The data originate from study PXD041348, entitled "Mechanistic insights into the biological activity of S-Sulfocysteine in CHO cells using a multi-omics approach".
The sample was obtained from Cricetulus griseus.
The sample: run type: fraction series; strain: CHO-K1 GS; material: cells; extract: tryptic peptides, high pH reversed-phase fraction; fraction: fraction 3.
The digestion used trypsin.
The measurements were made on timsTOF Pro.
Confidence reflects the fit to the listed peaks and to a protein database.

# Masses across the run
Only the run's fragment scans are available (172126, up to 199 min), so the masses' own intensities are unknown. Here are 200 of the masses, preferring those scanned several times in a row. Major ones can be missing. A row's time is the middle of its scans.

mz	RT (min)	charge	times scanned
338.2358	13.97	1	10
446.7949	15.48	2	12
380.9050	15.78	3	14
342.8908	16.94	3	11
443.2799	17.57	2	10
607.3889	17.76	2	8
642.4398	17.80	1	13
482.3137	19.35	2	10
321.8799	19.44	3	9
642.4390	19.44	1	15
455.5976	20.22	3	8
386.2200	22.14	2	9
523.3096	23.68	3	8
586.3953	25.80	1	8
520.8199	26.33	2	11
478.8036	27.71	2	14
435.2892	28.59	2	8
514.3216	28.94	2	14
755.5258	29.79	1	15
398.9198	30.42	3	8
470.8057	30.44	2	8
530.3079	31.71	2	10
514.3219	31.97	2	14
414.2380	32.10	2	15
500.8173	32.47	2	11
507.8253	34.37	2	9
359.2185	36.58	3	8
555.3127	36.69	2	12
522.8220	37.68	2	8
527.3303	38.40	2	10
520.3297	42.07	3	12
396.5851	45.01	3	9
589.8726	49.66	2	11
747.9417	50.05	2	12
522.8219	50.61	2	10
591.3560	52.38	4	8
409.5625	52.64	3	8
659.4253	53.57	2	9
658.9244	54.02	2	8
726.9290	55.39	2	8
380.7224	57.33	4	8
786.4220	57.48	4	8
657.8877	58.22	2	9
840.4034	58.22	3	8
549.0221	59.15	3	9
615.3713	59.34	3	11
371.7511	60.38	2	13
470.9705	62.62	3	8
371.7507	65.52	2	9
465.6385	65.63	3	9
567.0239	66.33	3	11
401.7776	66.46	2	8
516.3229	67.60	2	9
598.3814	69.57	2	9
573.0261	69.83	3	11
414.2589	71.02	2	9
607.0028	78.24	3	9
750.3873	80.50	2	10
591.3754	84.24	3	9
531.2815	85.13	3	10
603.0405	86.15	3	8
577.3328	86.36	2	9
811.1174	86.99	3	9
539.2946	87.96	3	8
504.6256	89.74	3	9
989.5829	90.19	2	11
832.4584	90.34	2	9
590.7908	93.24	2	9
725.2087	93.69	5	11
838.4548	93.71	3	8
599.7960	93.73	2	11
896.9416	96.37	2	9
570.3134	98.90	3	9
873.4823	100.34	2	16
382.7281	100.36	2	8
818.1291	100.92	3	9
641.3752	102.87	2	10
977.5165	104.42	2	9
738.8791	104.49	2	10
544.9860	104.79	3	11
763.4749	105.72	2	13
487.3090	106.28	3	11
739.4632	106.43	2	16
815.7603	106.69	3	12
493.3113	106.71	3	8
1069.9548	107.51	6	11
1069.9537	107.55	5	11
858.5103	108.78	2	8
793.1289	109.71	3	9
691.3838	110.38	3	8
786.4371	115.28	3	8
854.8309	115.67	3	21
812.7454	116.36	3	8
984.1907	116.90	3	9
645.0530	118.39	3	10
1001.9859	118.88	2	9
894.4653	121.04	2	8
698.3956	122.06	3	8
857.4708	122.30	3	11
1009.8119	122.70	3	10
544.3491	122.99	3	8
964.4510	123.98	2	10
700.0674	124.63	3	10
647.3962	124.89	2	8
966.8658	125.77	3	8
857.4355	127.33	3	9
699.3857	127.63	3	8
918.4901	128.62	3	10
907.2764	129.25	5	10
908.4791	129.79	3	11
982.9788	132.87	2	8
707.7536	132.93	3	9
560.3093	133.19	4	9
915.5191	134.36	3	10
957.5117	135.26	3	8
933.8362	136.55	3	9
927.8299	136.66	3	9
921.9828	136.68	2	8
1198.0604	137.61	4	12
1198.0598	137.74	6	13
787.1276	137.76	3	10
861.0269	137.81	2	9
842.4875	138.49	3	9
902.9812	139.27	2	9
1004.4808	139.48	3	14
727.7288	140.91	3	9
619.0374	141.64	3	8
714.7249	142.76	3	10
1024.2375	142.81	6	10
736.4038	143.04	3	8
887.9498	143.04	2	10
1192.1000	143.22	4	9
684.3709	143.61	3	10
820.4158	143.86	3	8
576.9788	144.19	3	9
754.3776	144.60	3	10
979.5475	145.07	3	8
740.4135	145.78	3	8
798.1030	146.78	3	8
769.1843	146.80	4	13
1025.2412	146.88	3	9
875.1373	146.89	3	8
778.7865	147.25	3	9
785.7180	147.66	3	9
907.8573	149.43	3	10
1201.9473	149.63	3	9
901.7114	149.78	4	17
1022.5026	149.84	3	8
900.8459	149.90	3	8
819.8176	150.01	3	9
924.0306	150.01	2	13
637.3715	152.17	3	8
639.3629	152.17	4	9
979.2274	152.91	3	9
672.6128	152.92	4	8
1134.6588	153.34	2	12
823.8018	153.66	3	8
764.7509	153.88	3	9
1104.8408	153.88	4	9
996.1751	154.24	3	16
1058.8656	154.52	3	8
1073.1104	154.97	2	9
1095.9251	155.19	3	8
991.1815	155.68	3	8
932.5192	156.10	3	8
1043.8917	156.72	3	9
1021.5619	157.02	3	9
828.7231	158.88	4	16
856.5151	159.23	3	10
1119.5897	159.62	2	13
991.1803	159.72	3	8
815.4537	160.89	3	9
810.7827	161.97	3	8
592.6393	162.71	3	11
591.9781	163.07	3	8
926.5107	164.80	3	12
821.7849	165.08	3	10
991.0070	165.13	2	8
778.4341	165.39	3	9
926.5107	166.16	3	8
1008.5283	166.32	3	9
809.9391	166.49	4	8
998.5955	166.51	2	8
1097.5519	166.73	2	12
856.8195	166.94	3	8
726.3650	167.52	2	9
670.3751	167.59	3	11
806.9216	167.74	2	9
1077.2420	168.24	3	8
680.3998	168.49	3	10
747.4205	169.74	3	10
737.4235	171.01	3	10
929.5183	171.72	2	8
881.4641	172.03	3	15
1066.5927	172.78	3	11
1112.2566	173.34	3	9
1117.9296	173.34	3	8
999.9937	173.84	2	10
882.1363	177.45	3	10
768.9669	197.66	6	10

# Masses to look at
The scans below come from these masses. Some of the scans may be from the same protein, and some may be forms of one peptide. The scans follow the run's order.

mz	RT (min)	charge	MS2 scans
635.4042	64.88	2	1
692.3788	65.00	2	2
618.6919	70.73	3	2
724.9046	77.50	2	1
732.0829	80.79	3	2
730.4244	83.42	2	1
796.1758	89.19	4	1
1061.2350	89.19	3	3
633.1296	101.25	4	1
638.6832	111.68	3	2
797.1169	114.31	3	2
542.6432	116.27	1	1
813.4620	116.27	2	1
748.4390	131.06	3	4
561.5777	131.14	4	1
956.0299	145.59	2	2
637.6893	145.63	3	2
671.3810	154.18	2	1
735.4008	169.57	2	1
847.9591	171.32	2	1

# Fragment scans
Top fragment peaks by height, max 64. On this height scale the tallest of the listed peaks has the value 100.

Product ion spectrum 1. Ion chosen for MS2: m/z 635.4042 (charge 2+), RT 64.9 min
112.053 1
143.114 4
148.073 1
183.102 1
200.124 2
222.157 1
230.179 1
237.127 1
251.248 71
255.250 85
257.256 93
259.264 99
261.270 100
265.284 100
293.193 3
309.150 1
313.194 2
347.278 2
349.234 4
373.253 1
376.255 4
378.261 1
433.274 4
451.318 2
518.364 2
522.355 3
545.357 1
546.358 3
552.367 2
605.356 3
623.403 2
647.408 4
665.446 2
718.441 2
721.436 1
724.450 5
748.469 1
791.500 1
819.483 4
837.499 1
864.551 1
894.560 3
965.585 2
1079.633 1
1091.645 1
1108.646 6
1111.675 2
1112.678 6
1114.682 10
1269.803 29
Peak assignments: 451.32 y(1) +K(tmtpro), 522.36 y(2) +A, 623.40 y(3) +T, 724.45 y(4) +T, 894.56 y(6) +GI, 376.26 b(1) +(tmtpro)-A, 433.27 b(2) +G, 546.36 b(3) +I, 647.41 b(4) +T, 819.48 b(6) +TA, 518.36 a(3), 1269.80 precursor
Peptide candidates:
1. (tmtpro)-AGITTAK(tmtpro)	0.90

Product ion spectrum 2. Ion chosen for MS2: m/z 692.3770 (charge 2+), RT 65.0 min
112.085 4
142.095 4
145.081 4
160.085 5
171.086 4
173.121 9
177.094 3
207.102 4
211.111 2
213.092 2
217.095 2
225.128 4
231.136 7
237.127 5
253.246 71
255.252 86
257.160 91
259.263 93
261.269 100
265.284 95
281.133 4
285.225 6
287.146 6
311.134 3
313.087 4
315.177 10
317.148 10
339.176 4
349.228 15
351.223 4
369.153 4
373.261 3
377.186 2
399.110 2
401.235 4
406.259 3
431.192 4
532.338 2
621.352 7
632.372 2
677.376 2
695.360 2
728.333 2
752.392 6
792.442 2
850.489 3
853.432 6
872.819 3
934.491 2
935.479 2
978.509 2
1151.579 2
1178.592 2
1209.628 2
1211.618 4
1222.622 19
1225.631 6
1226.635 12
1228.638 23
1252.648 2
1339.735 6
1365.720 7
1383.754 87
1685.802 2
Peak assignments: 632.37 y(6), 978.51 y(9) +TNM, 406.26 b(1) +(tmtpro)-T, 621.35 b(3) +TN, 752.39 b(4) +M, 853.43 b(5) +T, 1209.63 b(9), 257.16 y(2)-NH3, 934.49 b(6)-H2O, 935.48 b(6)-NH3, 1383.75 precursor
Peptide candidates:
1. (tmtpro)-TTNMTVSAVR	0.90

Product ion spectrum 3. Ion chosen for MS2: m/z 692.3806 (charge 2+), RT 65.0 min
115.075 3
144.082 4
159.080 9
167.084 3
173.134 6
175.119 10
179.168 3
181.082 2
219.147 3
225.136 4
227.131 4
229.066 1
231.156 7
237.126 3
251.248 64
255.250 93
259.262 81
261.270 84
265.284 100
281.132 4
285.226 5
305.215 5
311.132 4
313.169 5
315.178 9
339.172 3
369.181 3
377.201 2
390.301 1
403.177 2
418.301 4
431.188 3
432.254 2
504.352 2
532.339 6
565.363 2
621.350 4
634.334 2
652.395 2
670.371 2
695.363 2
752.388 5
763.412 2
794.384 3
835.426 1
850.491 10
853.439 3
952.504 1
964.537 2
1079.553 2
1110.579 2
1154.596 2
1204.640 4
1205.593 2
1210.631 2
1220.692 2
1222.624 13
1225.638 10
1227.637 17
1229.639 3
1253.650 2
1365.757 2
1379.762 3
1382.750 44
The same precursor as scan 2 and at about the same time. The peaks in common include that scan's b(3), b(4) and b(5).
Peak assignments: 175.12 y(1) +R, 432.25 y(4) +SAV, 763.41 y(7) +MTV, 621.35 b(3) +(tmtpro)-TTN, 752.39 b(4) +M, 853.44 b(5) +T, 952.50 b(6) +V, 1110.58 b(8) +SA, 835.43 b(5)-H2O, 305.22 cleaved tag
Peptide candidates:
1. (tmtpro)-TTNMTVSAVR	0.90

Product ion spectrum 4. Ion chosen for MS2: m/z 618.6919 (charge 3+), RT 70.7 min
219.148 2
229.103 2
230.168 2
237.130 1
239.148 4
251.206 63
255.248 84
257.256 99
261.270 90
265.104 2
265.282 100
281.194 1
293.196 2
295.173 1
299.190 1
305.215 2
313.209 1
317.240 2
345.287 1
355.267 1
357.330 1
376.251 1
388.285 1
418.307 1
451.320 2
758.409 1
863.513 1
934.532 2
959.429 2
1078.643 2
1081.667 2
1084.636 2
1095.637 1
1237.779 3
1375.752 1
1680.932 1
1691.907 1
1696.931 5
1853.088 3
Peak assignments: nothing assigned
Peptide candidates: no reliable match

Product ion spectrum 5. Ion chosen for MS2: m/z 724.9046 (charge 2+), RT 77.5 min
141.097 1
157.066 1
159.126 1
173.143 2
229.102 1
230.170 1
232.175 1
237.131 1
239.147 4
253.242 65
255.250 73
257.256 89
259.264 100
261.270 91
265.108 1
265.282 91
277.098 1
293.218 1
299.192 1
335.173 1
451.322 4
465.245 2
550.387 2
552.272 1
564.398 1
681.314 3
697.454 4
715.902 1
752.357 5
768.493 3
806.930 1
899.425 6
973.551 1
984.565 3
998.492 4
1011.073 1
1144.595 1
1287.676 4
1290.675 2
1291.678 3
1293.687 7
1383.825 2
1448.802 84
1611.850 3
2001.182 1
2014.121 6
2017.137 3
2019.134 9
Peak assignments: 451.32 y(1) +K(tmtpro), 550.39 y(2) +V, 697.45 y(3) +F, 768.49 y(4) +A, 984.57 y(6) +SE, 465.25 b(1) +(tmtpro)-C(cam), 552.27 b(2) +S, 681.31 b(3) +E, 752.36 b(4) +A, 899.43 b(5) +F, 998.49 b(6) +V, 715.90 precursor-H2O++, 1448.80 precursor
Peptide candidates:
1. (tmtpro)-C(cam)SEAFVK(tmtpro)	0.90

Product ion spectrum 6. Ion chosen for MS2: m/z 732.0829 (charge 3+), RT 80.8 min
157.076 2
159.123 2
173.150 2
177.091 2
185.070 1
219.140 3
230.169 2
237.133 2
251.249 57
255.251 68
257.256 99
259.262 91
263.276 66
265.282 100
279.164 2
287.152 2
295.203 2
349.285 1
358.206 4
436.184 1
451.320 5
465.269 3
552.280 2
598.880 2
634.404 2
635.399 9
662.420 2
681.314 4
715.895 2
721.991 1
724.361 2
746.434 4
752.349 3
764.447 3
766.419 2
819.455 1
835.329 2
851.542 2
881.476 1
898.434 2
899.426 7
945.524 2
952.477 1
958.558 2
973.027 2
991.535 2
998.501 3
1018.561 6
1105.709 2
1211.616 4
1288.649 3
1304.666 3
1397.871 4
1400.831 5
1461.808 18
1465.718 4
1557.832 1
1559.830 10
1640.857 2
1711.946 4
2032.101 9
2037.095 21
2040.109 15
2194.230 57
Compared with scan 5, the neutral mass is about 745.43 Da heavier. Recurring here: that scan's b(2), b(3), b(4), b(5), b(6) and y(1).
Peak assignments: 451.32 y(1) +K(tmtpro), 635.40 y(3) +PS, 764.45 y(4) +E, 598.88 y(5)++ +K(tmtpro), 552.28 b(2) +(tmtpro)-C(cam)S, 681.31 b(3) +E, 752.35 b(4) +A, 899.43 b(5) +F, 998.50 b(6) +V, 715.90 b(7)++ +K(tmtpro), 1559.83 b(8) +E, 746.43 y(4)-H2O, 724.36 a(4), 2194.23 precursor
Peptide candidates:
1. (tmtpro)-C(cam)SEAFVK(tmtpro)EPSK(tmtpro)	0.90

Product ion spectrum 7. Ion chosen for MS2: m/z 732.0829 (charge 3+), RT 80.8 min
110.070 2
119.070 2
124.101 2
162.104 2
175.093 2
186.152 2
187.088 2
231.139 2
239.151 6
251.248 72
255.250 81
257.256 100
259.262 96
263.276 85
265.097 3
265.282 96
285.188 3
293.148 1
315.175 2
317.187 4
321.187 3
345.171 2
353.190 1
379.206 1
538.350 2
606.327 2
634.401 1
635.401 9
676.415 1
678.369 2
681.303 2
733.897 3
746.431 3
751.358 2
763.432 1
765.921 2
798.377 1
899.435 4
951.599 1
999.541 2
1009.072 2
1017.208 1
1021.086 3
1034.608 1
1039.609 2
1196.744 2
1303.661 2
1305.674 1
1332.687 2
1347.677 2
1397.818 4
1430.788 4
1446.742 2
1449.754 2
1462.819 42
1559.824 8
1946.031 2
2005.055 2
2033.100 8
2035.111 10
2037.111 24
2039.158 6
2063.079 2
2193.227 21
Peak assignments: 538.35 y(2) +SK(tmtpro), 635.40 y(3) +P, 1196.74 y(5) +K(tmtpro)E, 1430.79 b(7), 1559.82 b(8) +E, 746.43 y(4)-H2O
Peptide candidates:
1. (tmtpro)-C(cam)SEAFVK(tmtpro)EPSK(tmtpro)	0.90

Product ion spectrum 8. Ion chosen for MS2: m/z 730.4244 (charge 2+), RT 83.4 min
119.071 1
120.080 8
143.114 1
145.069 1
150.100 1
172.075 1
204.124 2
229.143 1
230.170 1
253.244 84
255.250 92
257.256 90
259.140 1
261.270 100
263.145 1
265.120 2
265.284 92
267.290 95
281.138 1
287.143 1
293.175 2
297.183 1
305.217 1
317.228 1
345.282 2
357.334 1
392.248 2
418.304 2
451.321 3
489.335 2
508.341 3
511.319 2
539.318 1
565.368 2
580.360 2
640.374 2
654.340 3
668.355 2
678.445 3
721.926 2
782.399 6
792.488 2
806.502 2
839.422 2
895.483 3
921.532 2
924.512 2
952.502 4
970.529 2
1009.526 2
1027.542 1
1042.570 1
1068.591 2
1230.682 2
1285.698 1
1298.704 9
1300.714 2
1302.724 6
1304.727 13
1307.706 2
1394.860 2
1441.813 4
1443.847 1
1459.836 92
Peak assignments: 451.32 y(1) +K(tmtpro), 508.34 y(2) +G, 678.45 y(4) +GI, 792.49 y(5) +N, 921.53 y(6) +E, 1068.59 y(7) +F, 392.25 b(1) +(tmtpro)-S, 539.32 b(2) +F, 668.36 b(3) +E, 782.40 b(4) +N, 839.42 b(5) +G, 952.50 b(6) +I, 1009.53 b(7) +G, 511.32 a(2), 924.51 a(6), 1459.84 precursor, 120.08 F immonium
Peptide candidates:
1. (tmtpro)-SFENGIGK(tmtpro)	0.90

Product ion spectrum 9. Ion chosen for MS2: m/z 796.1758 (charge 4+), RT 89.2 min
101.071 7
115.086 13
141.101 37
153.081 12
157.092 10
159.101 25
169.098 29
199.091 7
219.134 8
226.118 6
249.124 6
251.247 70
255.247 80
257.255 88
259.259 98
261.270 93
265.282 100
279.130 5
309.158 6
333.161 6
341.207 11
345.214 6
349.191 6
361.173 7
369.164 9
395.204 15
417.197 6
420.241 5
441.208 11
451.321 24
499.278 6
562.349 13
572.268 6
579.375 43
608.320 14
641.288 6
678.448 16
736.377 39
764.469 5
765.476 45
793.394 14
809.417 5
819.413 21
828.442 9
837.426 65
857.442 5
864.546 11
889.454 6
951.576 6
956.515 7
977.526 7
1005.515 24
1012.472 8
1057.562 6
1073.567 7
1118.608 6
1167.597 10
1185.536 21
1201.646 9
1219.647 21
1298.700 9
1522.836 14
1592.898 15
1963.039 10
Peak assignments: 451.32 y(1) +K(tmtpro), 579.38 y(2) +Q, 678.45 y(3) +V, 765.48 y(4) +S, 864.55 y(5) +V, 951.58 y(6) +S, 1522.84 y(12), 1963.04 y(16), 420.24 b(1) +(tmtpro)-D, 608.32 b(3) +ST, 736.38 b(4) +Q, 837.43 b(5) +T, 1005.52 b(7) +PA, 1118.61 b(8) +I, 1219.65 b(9) +T, 562.35 y(2)-NH3, 819.41 b(5)-H2O, 1201.65 b(9)-H2O, 1298.70 b(10)-H2O, 977.53 a(7), 361.17 SSVS internal, 441.21 PQSQ internal, 572.27 PATTNS internal, 101.07 Q immonium
Peptide candidates:
1. (tmtpro)-DSTQTPAITPQSQPATTNSSVSVQK(tmtpro)	0.99

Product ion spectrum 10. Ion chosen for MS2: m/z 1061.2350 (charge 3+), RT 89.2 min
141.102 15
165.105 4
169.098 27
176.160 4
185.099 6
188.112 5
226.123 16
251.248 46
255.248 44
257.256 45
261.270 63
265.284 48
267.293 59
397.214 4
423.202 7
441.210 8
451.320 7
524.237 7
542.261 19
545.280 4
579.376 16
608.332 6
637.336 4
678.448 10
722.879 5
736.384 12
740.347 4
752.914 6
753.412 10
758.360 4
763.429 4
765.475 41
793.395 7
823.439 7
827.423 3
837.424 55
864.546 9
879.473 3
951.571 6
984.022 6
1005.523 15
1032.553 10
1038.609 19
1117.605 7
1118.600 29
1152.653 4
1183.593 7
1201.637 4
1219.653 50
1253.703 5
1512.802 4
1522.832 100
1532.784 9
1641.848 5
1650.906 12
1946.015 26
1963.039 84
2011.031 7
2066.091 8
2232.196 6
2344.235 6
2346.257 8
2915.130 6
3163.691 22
Same neutral mass as scan 9, in a different charge state and at about the same time. Recurring here: scan 9's y(1), y(2), y(3), y(4), y(5), y(6), y(12) and y(16).
Peak assignments: 451.32 y(1) +K(tmtpro), 579.38 y(2) +Q, 678.45 y(3) +V, 765.48 y(4) +S, 864.55 y(5) +V, 951.57 y(6) +S, 1038.61 y(7) +S, 1152.65 y(8) +N, 1253.70 y(9) +T, 1522.83 y(12) +PAT, 1650.91 y(13) +Q, 1963.04 y(16) +PQS, 1032.55 y(17)++ +T, 608.33 b(3) +(tmtpro)-DST, 736.38 b(4) +Q, 837.42 b(5) +T, 1005.52 b(7) +PA, 1118.60 b(8) +I, 1219.65 b(9) +T, 752.91 y(12)-H2O++, 753.41 y(12)-NH3++, 1946.02 y(16)-NH3, 1201.64 b(9)-H2O, 1641.85 b(13)-H2O, 141.10 PA-CO internal, 169.10 PA internal, 441.21 PQSQ internal
Peptide candidates:
1. (tmtpro)-DSTQTPAITPQSQPATTNSSVSVQK(tmtpro)	0.99

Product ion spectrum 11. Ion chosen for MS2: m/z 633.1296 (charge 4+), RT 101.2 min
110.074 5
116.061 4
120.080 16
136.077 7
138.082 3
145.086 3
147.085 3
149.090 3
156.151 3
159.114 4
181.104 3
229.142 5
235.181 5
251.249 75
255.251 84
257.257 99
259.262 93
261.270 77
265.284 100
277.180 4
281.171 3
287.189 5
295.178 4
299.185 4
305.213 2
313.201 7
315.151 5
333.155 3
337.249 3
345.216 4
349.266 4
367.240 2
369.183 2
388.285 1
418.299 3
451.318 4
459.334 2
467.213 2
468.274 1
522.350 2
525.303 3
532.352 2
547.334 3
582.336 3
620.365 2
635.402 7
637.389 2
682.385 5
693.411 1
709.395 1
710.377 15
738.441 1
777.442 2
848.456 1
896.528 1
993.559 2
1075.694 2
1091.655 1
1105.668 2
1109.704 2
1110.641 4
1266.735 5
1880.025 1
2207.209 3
Peak assignments: 451.32 y(1) +K(tmtpro), 522.35 y(2) +A, 637.39 y(3) +D, 738.44 y(4) +T, 418.30 b(1) +(tmtpro)-I, 896.53 b(10)++, 620.37 y(3)-NH3, 693.41 b(7)-NH3++, 120.08 F immonium, 305.21 cleaved tag
Peptide candidates:
1. (tmtpro)-IPK(tmtpro)PSRDELFTDAK(tmtpro)	0.50
2. anything else	0.50

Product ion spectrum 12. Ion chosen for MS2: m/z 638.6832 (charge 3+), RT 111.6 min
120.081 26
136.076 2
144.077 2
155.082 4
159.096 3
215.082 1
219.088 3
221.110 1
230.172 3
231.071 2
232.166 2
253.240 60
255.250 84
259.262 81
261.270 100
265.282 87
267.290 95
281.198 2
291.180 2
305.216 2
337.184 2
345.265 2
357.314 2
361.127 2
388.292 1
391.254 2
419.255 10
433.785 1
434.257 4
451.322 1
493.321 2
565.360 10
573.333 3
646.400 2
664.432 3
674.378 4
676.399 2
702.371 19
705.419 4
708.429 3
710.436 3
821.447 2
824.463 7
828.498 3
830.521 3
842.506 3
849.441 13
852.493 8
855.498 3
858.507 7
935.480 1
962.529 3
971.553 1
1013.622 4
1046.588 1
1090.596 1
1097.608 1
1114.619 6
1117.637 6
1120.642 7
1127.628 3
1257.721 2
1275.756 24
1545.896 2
Peak assignments: 451.32 y(1) +K(tmtpro), 565.36 y(2) +N, 664.43 y(3) +V, 824.46 y(4) +C(cam), 419.26 b(1) +(tmtpro)-N, 573.33 b(3) +PG, 702.37 b(4) +E, 849.44 b(5) +F, 962.53 b(6) +L, 1090.60 b(7) +Q, 935.48 y(5)-NH3, 674.38 a(4), 821.45 a(5), 120.08 F immonium, 305.22 cleaved tag
Peptide candidates:
1. (tmtpro)-NPGEFLQC(cam)VNK(tmtpro)	0.90

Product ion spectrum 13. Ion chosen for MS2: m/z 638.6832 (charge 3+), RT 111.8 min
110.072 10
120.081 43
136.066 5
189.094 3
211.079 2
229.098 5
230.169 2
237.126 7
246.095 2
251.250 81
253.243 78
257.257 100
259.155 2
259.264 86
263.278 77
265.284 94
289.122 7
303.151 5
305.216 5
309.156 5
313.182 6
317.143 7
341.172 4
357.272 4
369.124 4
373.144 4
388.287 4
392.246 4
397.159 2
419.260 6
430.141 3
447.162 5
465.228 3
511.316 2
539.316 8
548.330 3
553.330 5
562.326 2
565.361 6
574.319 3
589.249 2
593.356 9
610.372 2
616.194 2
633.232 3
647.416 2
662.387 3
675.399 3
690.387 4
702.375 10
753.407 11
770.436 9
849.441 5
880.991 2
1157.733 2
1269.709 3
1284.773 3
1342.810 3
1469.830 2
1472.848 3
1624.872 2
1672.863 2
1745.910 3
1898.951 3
The same precursor as scan 12 and at about the same time. Shared peaks include that scan's b(1), b(4), b(5) and y(2).
Peak assignments: 565.36 y(2) +NK(tmtpro), 419.26 b(1) +(tmtpro)-N, 702.38 b(4) +PGE, 849.44 b(5) +F, 548.33 y(2)-NH3, 647.42 y(3)-NH3, 120.08 F immonium, 305.22 cleaved tag
Peptide candidates:
1. (tmtpro)-NPGEFLQC(cam)VNK(tmtpro)	0.90

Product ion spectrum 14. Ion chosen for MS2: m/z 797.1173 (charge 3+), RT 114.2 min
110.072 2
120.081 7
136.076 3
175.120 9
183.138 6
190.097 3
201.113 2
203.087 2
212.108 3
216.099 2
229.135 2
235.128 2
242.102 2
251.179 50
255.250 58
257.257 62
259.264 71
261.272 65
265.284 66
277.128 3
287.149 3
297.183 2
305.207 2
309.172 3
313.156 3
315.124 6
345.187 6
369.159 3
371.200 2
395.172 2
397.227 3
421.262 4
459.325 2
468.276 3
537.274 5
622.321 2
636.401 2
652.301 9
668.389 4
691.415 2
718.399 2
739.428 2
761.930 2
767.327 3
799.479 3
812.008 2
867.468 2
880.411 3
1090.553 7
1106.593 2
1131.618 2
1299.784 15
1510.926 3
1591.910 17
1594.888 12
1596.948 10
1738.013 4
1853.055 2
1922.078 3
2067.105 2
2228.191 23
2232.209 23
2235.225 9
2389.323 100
Peak assignments: 175.12 y(1) +R, 537.27 y(4) +SQF, 652.30 y(5) +D, 767.33 y(6) +D, 880.41 y(7) +L, 1090.55 y(9) +PL, 761.93 y(10)++ +K(tmtpro), 1922.08 y(14), 468.28 b(1) +(tmtpro)-Y, 668.39 b(3) +LS, 739.43 b(4) +A, 1299.78 b(6) +QK(tmtpro), 812.01 b(9)++ +PLL, 1738.01 b(10) +D, 1853.06 b(11) +D, 2389.32 precursor, 120.08 F immonium, 136.08 Y immonium
Peptide candidates:
1. (tmtpro)-YLSAQK(tmtpro)PLLDDSQFR	0.90

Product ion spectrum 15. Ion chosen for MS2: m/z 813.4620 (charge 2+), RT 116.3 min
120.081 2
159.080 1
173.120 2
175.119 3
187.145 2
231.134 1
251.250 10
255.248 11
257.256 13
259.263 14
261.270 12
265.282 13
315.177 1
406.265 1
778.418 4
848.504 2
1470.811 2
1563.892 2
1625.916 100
Peak assignments: 175.12 y(1) +R, 778.42 y(6), 406.27 b(1) +(tmtpro)-T, 848.50 b(5), 1625.92 precursor, 120.08 F immonium
Peptide candidates:
1. (tmtpro)-TLTIDSIQFQR	0.90

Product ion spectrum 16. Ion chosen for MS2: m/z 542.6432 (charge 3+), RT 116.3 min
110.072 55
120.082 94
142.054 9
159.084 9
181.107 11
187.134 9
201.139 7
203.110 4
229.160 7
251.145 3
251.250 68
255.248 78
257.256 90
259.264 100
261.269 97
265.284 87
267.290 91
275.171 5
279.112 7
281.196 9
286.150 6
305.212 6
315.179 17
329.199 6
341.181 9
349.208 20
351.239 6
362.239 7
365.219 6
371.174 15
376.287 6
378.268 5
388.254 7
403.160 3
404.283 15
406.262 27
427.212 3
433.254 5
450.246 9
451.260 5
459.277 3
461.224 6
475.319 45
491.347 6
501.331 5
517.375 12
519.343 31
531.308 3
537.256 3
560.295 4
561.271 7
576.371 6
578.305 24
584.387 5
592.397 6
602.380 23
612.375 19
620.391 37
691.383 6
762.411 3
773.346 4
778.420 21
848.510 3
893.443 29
Same neutral mass as scan 15, at another charge and at about the same time. The peaks in common include that scan's b(1), b(5) and y(6).
Peak assignments: 450.25 y(3) +FQR, 578.31 y(4) +Q, 691.38 y(5) +I, 778.42 y(6) +S, 893.44 y(7) +D, 406.26 b(1) +(tmtpro)-T, 519.34 b(2) +L, 620.39 b(3) +T, 848.51 b(5) +ID, 286.15 y(2)-NH3, 560.30 y(4)-H2O, 561.27 y(4)-NH3, 501.33 b(2)-H2O, 602.38 b(3)-H2O, 378.27 a(1), 491.35 a(2), 592.40 a(3), 120.08 F immonium, 305.21 cleaved tag
Peptide candidates:
1. (tmtpro)-TLTIDSIQFQR	0.99

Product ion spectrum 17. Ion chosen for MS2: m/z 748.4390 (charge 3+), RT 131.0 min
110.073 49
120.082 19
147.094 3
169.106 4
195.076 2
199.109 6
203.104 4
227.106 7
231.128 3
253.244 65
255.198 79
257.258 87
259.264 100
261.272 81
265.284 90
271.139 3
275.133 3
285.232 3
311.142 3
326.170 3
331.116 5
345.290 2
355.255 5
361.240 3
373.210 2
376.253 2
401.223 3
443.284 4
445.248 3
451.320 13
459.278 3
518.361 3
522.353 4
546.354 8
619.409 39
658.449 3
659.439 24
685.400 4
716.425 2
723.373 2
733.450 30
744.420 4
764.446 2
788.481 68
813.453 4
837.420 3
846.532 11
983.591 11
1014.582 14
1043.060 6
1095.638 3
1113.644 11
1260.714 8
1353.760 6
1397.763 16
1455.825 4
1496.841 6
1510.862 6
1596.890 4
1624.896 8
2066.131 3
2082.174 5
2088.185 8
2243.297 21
Peak assignments: 451.32 y(1) +K(tmtpro), 522.35 y(2) +A, 619.41 y(3) +P, 733.45 y(4) +N, 846.53 y(5) +L, 983.59 y(6) +H, 1455.83 y(10), 376.25 b(1) +(tmtpro)-A, 546.35 b(3) +GL, 659.44 b(4) +L, 788.48 b(5) +E, 1014.58 b(7) +PE, 1113.64 b(8) +V, 1260.71 b(9) +F, 1397.76 b(10) +H, 1510.86 b(11) +L, 1624.90 b(12) +N, 716.43 y(4)-NH3, 1095.64 b(8)-H2O, 518.36 a(3), 2243.30 precursor, 326.17 PEV internal, 110.07 H immonium, 120.08 F immonium
Peptide candidates:
1. (tmtpro)-AGLLEPEVFHLNPAK(tmtpro)	0.99

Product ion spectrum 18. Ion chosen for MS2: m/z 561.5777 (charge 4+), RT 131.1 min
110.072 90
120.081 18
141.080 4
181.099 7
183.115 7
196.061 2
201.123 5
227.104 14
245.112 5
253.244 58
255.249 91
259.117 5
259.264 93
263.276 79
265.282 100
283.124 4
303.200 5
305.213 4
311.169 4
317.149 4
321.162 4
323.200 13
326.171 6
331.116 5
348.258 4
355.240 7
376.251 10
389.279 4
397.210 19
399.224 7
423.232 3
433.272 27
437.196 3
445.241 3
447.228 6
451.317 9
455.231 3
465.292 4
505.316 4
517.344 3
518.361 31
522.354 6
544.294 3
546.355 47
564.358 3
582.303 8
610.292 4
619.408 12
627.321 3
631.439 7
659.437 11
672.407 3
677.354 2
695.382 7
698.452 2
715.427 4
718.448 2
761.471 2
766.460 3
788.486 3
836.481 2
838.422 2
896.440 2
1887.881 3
Same neutral mass as scan 17, at another charge and at about the same time. Shared peaks include scan 17's b(1), b(3), b(4), b(5), y(1), y(2) and y(3).
Peak assignments: 451.32 y(1) +K(tmtpro), 522.35 y(2) +A, 619.41 y(3) +P, 376.25 b(1) +(tmtpro)-A, 433.27 b(2) +G, 546.36 b(3) +L, 659.44 b(4) +L, 788.49 b(5) +E, 348.26 a(1), 518.36 a(3), 326.17 PEV internal, 610.29 PEVFH internal, 110.07 H immonium, 120.08 F immonium, 305.21 cleaved tag
Peptide candidates:
1. (tmtpro)-AGLLEPEVFHLNPAK(tmtpro)	0.99

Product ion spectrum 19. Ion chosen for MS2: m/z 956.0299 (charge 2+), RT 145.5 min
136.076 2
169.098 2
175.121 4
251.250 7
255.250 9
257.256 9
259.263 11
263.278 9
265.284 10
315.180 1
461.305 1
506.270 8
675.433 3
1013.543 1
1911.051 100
Peak assignments: 175.12 y(1) +R, 506.27 y(4) +PAY, 461.31 b(2) +(tmtpro)-GV, 675.43 b(4) +TL, 1911.05 precursor, 136.08 Y immonium
Peptide candidates:
1. (tmtpro)-GVTLPELYLDPAYR	0.90

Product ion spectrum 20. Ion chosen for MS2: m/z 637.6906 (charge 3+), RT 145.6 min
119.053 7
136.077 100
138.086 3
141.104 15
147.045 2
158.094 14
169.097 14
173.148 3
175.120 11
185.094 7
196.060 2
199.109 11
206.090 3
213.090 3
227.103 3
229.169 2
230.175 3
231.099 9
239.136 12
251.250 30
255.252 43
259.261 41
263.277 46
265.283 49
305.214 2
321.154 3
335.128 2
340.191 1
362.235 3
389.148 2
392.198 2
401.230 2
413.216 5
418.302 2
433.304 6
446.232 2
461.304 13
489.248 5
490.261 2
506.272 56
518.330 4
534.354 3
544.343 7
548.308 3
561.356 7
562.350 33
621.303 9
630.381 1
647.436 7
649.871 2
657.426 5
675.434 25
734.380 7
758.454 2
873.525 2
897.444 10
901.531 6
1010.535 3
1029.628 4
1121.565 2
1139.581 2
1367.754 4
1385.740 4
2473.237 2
Same neutral mass as scan 19, at another charge and at about the same time. The peaks in common include that scan's b(2), b(4), y(1) and y(4).
Peak assignments: 175.12 y(1) +R, 506.27 y(4) +PAY, 621.30 y(5) +D, 734.38 y(6) +L, 897.44 y(7) +Y, 1010.54 y(8) +L, 1139.58 y(9) +E, 362.24 b(1) +(tmtpro)-G, 461.30 b(2) +V, 562.35 b(3) +T, 675.43 b(4) +L, 901.53 b(6) +PE, 158.09 y(1)-NH3, 321.15 y(2)-NH3, 392.20 y(3)-NH3, 489.25 y(4)-NH3, 1121.57 y(9)-H2O, 544.34 b(3)-H2O, 657.43 b(4)-H2O, 433.30 a(2), 534.35 a(3), 647.44 a(4), 141.10 PA-CO internal, 169.10 PA internal, 199.11 PE-CO internal, 227.10 PE internal, 136.08 Y immonium, 305.21 cleaved tag
Peptide candidates:
1. (tmtpro)-GVTLPELYLDPAYR	0.99

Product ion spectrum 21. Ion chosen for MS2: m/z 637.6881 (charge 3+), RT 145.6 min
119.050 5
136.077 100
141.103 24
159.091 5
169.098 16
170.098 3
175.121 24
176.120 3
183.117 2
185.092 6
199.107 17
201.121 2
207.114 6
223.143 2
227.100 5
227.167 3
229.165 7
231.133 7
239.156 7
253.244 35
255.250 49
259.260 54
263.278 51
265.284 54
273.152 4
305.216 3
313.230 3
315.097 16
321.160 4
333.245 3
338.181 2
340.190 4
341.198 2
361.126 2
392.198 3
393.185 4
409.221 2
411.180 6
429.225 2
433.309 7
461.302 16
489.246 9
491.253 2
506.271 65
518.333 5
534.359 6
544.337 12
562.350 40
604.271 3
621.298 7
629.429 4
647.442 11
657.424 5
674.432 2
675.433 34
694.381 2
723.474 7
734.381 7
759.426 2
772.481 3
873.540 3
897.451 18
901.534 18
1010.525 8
The same neutral mass as scan 19, at another charge and at about the same time. Recurring here: that scan's b(2), b(4), y(1) and y(4).
Peak assignments: 175.12 y(1) +R, 338.18 y(2) +Y, 409.22 y(3) +A, 506.27 y(4) +P, 621.30 y(5) +D, 734.38 y(6) +L, 897.45 y(7) +Y, 1010.53 y(8) +L, 461.30 b(2) +(tmtpro)-GV, 562.35 b(3) +T, 675.43 b(4) +L, 772.48 b(5) +P, 901.53 b(6) +E, 321.16 y(2)-NH3, 489.25 y(4)-NH3, 604.27 y(5)-NH3, 544.34 b(3)-H2O, 657.42 b(4)-H2O, 433.31 a(2), 534.36 a(3), 647.44 a(4), 873.54 a(6), 141.10 PA-CO internal, 169.10 PA internal, 199.11 PE-CO internal, 201.12 VT internal, 227.10 PE internal, 136.08 Y immonium, 305.22 cleaved tag
Peptide candidates:
1. (tmtpro)-GVTLPELYLDPAYR	0.99

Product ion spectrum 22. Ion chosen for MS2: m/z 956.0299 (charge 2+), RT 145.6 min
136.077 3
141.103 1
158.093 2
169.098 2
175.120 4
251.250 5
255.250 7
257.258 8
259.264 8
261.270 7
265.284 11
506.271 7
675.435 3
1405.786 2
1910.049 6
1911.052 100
The same precursor as scan 19 and at about the same time. The peaks in common include scan 19's b(4), y(1) and y(4).
Peak assignments: 175.12 y(1) +R, 506.27 y(4) +PAY, 675.44 b(4), 1405.79 b(10), 158.09 y(1)-NH3, 1911.05 precursor, 136.08 Y immonium
Peptide candidates:
1. (tmtpro)-GVTLPELYLDPAYR	0.60
2. anything else	0.40

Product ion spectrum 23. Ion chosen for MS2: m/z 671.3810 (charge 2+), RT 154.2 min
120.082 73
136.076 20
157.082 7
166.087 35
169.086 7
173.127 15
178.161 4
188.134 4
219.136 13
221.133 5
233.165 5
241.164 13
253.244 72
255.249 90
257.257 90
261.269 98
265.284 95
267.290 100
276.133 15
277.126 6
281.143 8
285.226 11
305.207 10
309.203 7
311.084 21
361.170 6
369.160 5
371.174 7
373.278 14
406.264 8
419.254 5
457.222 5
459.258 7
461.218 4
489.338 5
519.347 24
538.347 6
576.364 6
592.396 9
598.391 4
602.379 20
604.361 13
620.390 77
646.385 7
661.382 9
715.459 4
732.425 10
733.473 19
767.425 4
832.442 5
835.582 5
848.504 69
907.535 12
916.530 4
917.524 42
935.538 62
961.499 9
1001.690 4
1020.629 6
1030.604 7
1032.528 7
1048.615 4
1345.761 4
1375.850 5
Against scan 16, the neutral mass is about 284.16 Da lighter. Shared peaks include scan 16's b(1), b(2), b(3) and b(5). Shifted by that mass: that scan's y(3) to 166.09 (y(1) here).
Peak assignments: 166.09 y(1) +F, 406.26 b(1) +(tmtpro)-T, 519.35 b(2) +L, 620.39 b(3) +T, 733.47 b(4) +I, 848.50 b(5) +D, 935.54 b(6) +S, 1048.62 b(7) +I, 276.13 y(2)-H2O, 602.38 b(3)-H2O, 715.46 b(4)-H2O, 917.52 b(6)-H2O, 1030.60 b(7)-H2O, 592.40 a(3), 1020.63 a(7), 120.08 F immonium
Peptide candidates:
1. (tmtpro)-TLTIDSIQF	0.99

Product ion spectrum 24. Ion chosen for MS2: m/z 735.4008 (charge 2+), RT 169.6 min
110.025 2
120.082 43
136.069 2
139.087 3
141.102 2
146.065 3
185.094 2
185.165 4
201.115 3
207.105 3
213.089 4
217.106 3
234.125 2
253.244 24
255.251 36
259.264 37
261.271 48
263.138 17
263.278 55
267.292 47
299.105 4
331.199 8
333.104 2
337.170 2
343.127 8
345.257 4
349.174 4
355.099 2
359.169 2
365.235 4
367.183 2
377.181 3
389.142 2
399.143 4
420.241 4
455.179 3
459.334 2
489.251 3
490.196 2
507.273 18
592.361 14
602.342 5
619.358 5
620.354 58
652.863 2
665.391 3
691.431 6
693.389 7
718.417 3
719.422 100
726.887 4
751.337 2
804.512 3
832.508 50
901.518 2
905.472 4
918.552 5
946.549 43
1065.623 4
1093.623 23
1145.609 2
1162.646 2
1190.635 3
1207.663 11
Peak assignments: 263.14 y(2) +PF, 377.18 y(3) +N, 420.24 b(1) +(tmtpro)-D, 507.27 b(2) +S, 620.35 b(3) +I, 719.42 b(4) +V, 832.51 b(5) +L, 946.55 b(6) +N, 1093.62 b(7) +F, 1207.66 b(8) +N, 359.17 y(3)-H2O, 602.34 b(3)-H2O, 1190.64 b(8)-NH3, 592.36 a(3), 691.43 a(4), 804.51 a(5), 918.55 a(6), 1065.62 a(7), 726.89 precursor-NH3++, 120.08 F immonium
Peptide candidates:
1. (tmtpro)-DSIVLNFNPF	0.99

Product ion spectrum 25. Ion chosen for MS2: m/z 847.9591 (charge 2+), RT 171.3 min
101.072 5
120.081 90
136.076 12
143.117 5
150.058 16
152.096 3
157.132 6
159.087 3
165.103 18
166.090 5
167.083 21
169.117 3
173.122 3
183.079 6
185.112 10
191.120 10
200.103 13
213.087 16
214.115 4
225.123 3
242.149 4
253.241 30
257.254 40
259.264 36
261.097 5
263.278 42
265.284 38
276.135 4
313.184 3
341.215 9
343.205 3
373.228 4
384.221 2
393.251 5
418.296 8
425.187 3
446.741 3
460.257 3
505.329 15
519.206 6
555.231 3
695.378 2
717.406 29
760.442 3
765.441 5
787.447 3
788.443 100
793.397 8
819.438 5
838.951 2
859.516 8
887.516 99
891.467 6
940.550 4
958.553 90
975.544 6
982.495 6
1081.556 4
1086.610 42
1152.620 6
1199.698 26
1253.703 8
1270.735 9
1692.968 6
Peak assignments: 150.06 y(1) +M, 425.19 y(3) +FQ, 418.30 b(1) +(tmtpro)-L, 505.33 b(2) +S, 717.41 b(4) +PD, 788.44 b(5) +A, 887.52 b(6) +V, 958.55 b(7) +A, 1086.61 b(8) +Q, 1199.70 b(9) +L, 1270.74 b(10) +A, 940.55 b(7)-H2O, 1253.70 b(10)-NH3, 859.52 a(6), 838.95 precursor-H2O++, 200.10 AQ internal, 213.09 PD internal, 242.15 QL internal, 276.14 FQ internal, 313.18 AQL internal, 384.22 AQLA internal, 460.26 QLAF internal, 101.07 Q immonium, 120.08 F immonium
Peptide candidates:
1. (tmtpro)-LSPDAVAQLAFQM	0.99

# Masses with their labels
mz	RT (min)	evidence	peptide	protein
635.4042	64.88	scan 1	(tmtpro)-AGITTAK(tmtpro)	Cpt2
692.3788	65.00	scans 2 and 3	(tmtpro)-TTNMTVSAVR	Cpt2
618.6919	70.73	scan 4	not assigned	-
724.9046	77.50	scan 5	(tmtpro)-C(cam)SEAFVK(tmtpro)	Cpt2
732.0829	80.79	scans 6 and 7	(tmtpro)-C(cam)SEAFVK(tmtpro)EPSK(tmtpro)	Cpt2
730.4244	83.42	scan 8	(tmtpro)-SFENGIGK(tmtpro)	Cpt2
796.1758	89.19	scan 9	(tmtpro)-DSTQTPAITPQSQPATTNSSVSVQK(tmtpro)	Cpt2
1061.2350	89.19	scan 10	(tmtpro)-DSTQTPAITPQSQPATTNSSVSVQK(tmtpro)	Cpt2
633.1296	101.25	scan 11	(tmtpro)-IPK(tmtpro)PSRDELFTDAK(tmtpro) (uncertain)	Cpt2, if the peptide is right
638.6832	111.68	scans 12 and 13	(tmtpro)-NPGEFLQC(cam)VNK(tmtpro)	Cpt2
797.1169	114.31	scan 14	(tmtpro)-YLSAQK(tmtpro)PLLDDSQFR	Cpt2
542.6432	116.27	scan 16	(tmtpro)-TLTIDSIQFQR	Cpt2
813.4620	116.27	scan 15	(tmtpro)-TLTIDSIQFQR	Cpt2
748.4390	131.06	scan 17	(tmtpro)-AGLLEPEVFHLNPAK(tmtpro)	Cpt2
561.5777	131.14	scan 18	(tmtpro)-AGLLEPEVFHLNPAK(tmtpro)	Cpt2
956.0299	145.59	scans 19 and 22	(tmtpro)-GVTLPELYLDPAYR	Cpt2
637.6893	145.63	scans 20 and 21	(tmtpro)-GVTLPELYLDPAYR	Cpt2
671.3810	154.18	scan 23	(tmtpro)-TLTIDSIQF	Cpt2
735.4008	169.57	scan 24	(tmtpro)-DSIVLNFNPF	Cpt2
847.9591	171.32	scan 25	(tmtpro)-LSPDAVAQLAFQM	Cpt2

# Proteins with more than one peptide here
- Scans 1, 2, 3, 5, 6, 7, 8, 9, 10, 12, 13, 14, 15, 16, 17, 18, 19, 20, 21, 23, 24 and 25: 14 peptides of Carnitine O-palmitoyltransferase 2, mitochondrial (Cpt2, G3GTN3). These scans cover residues 65-79, 87-94, 126-135, 153-162, 169-183, 391-415, 426-432, 441-451, 462-474, 513-523, 568-581 and 633-643 of its 659 residues. Scans 11 and 22 may belong here too.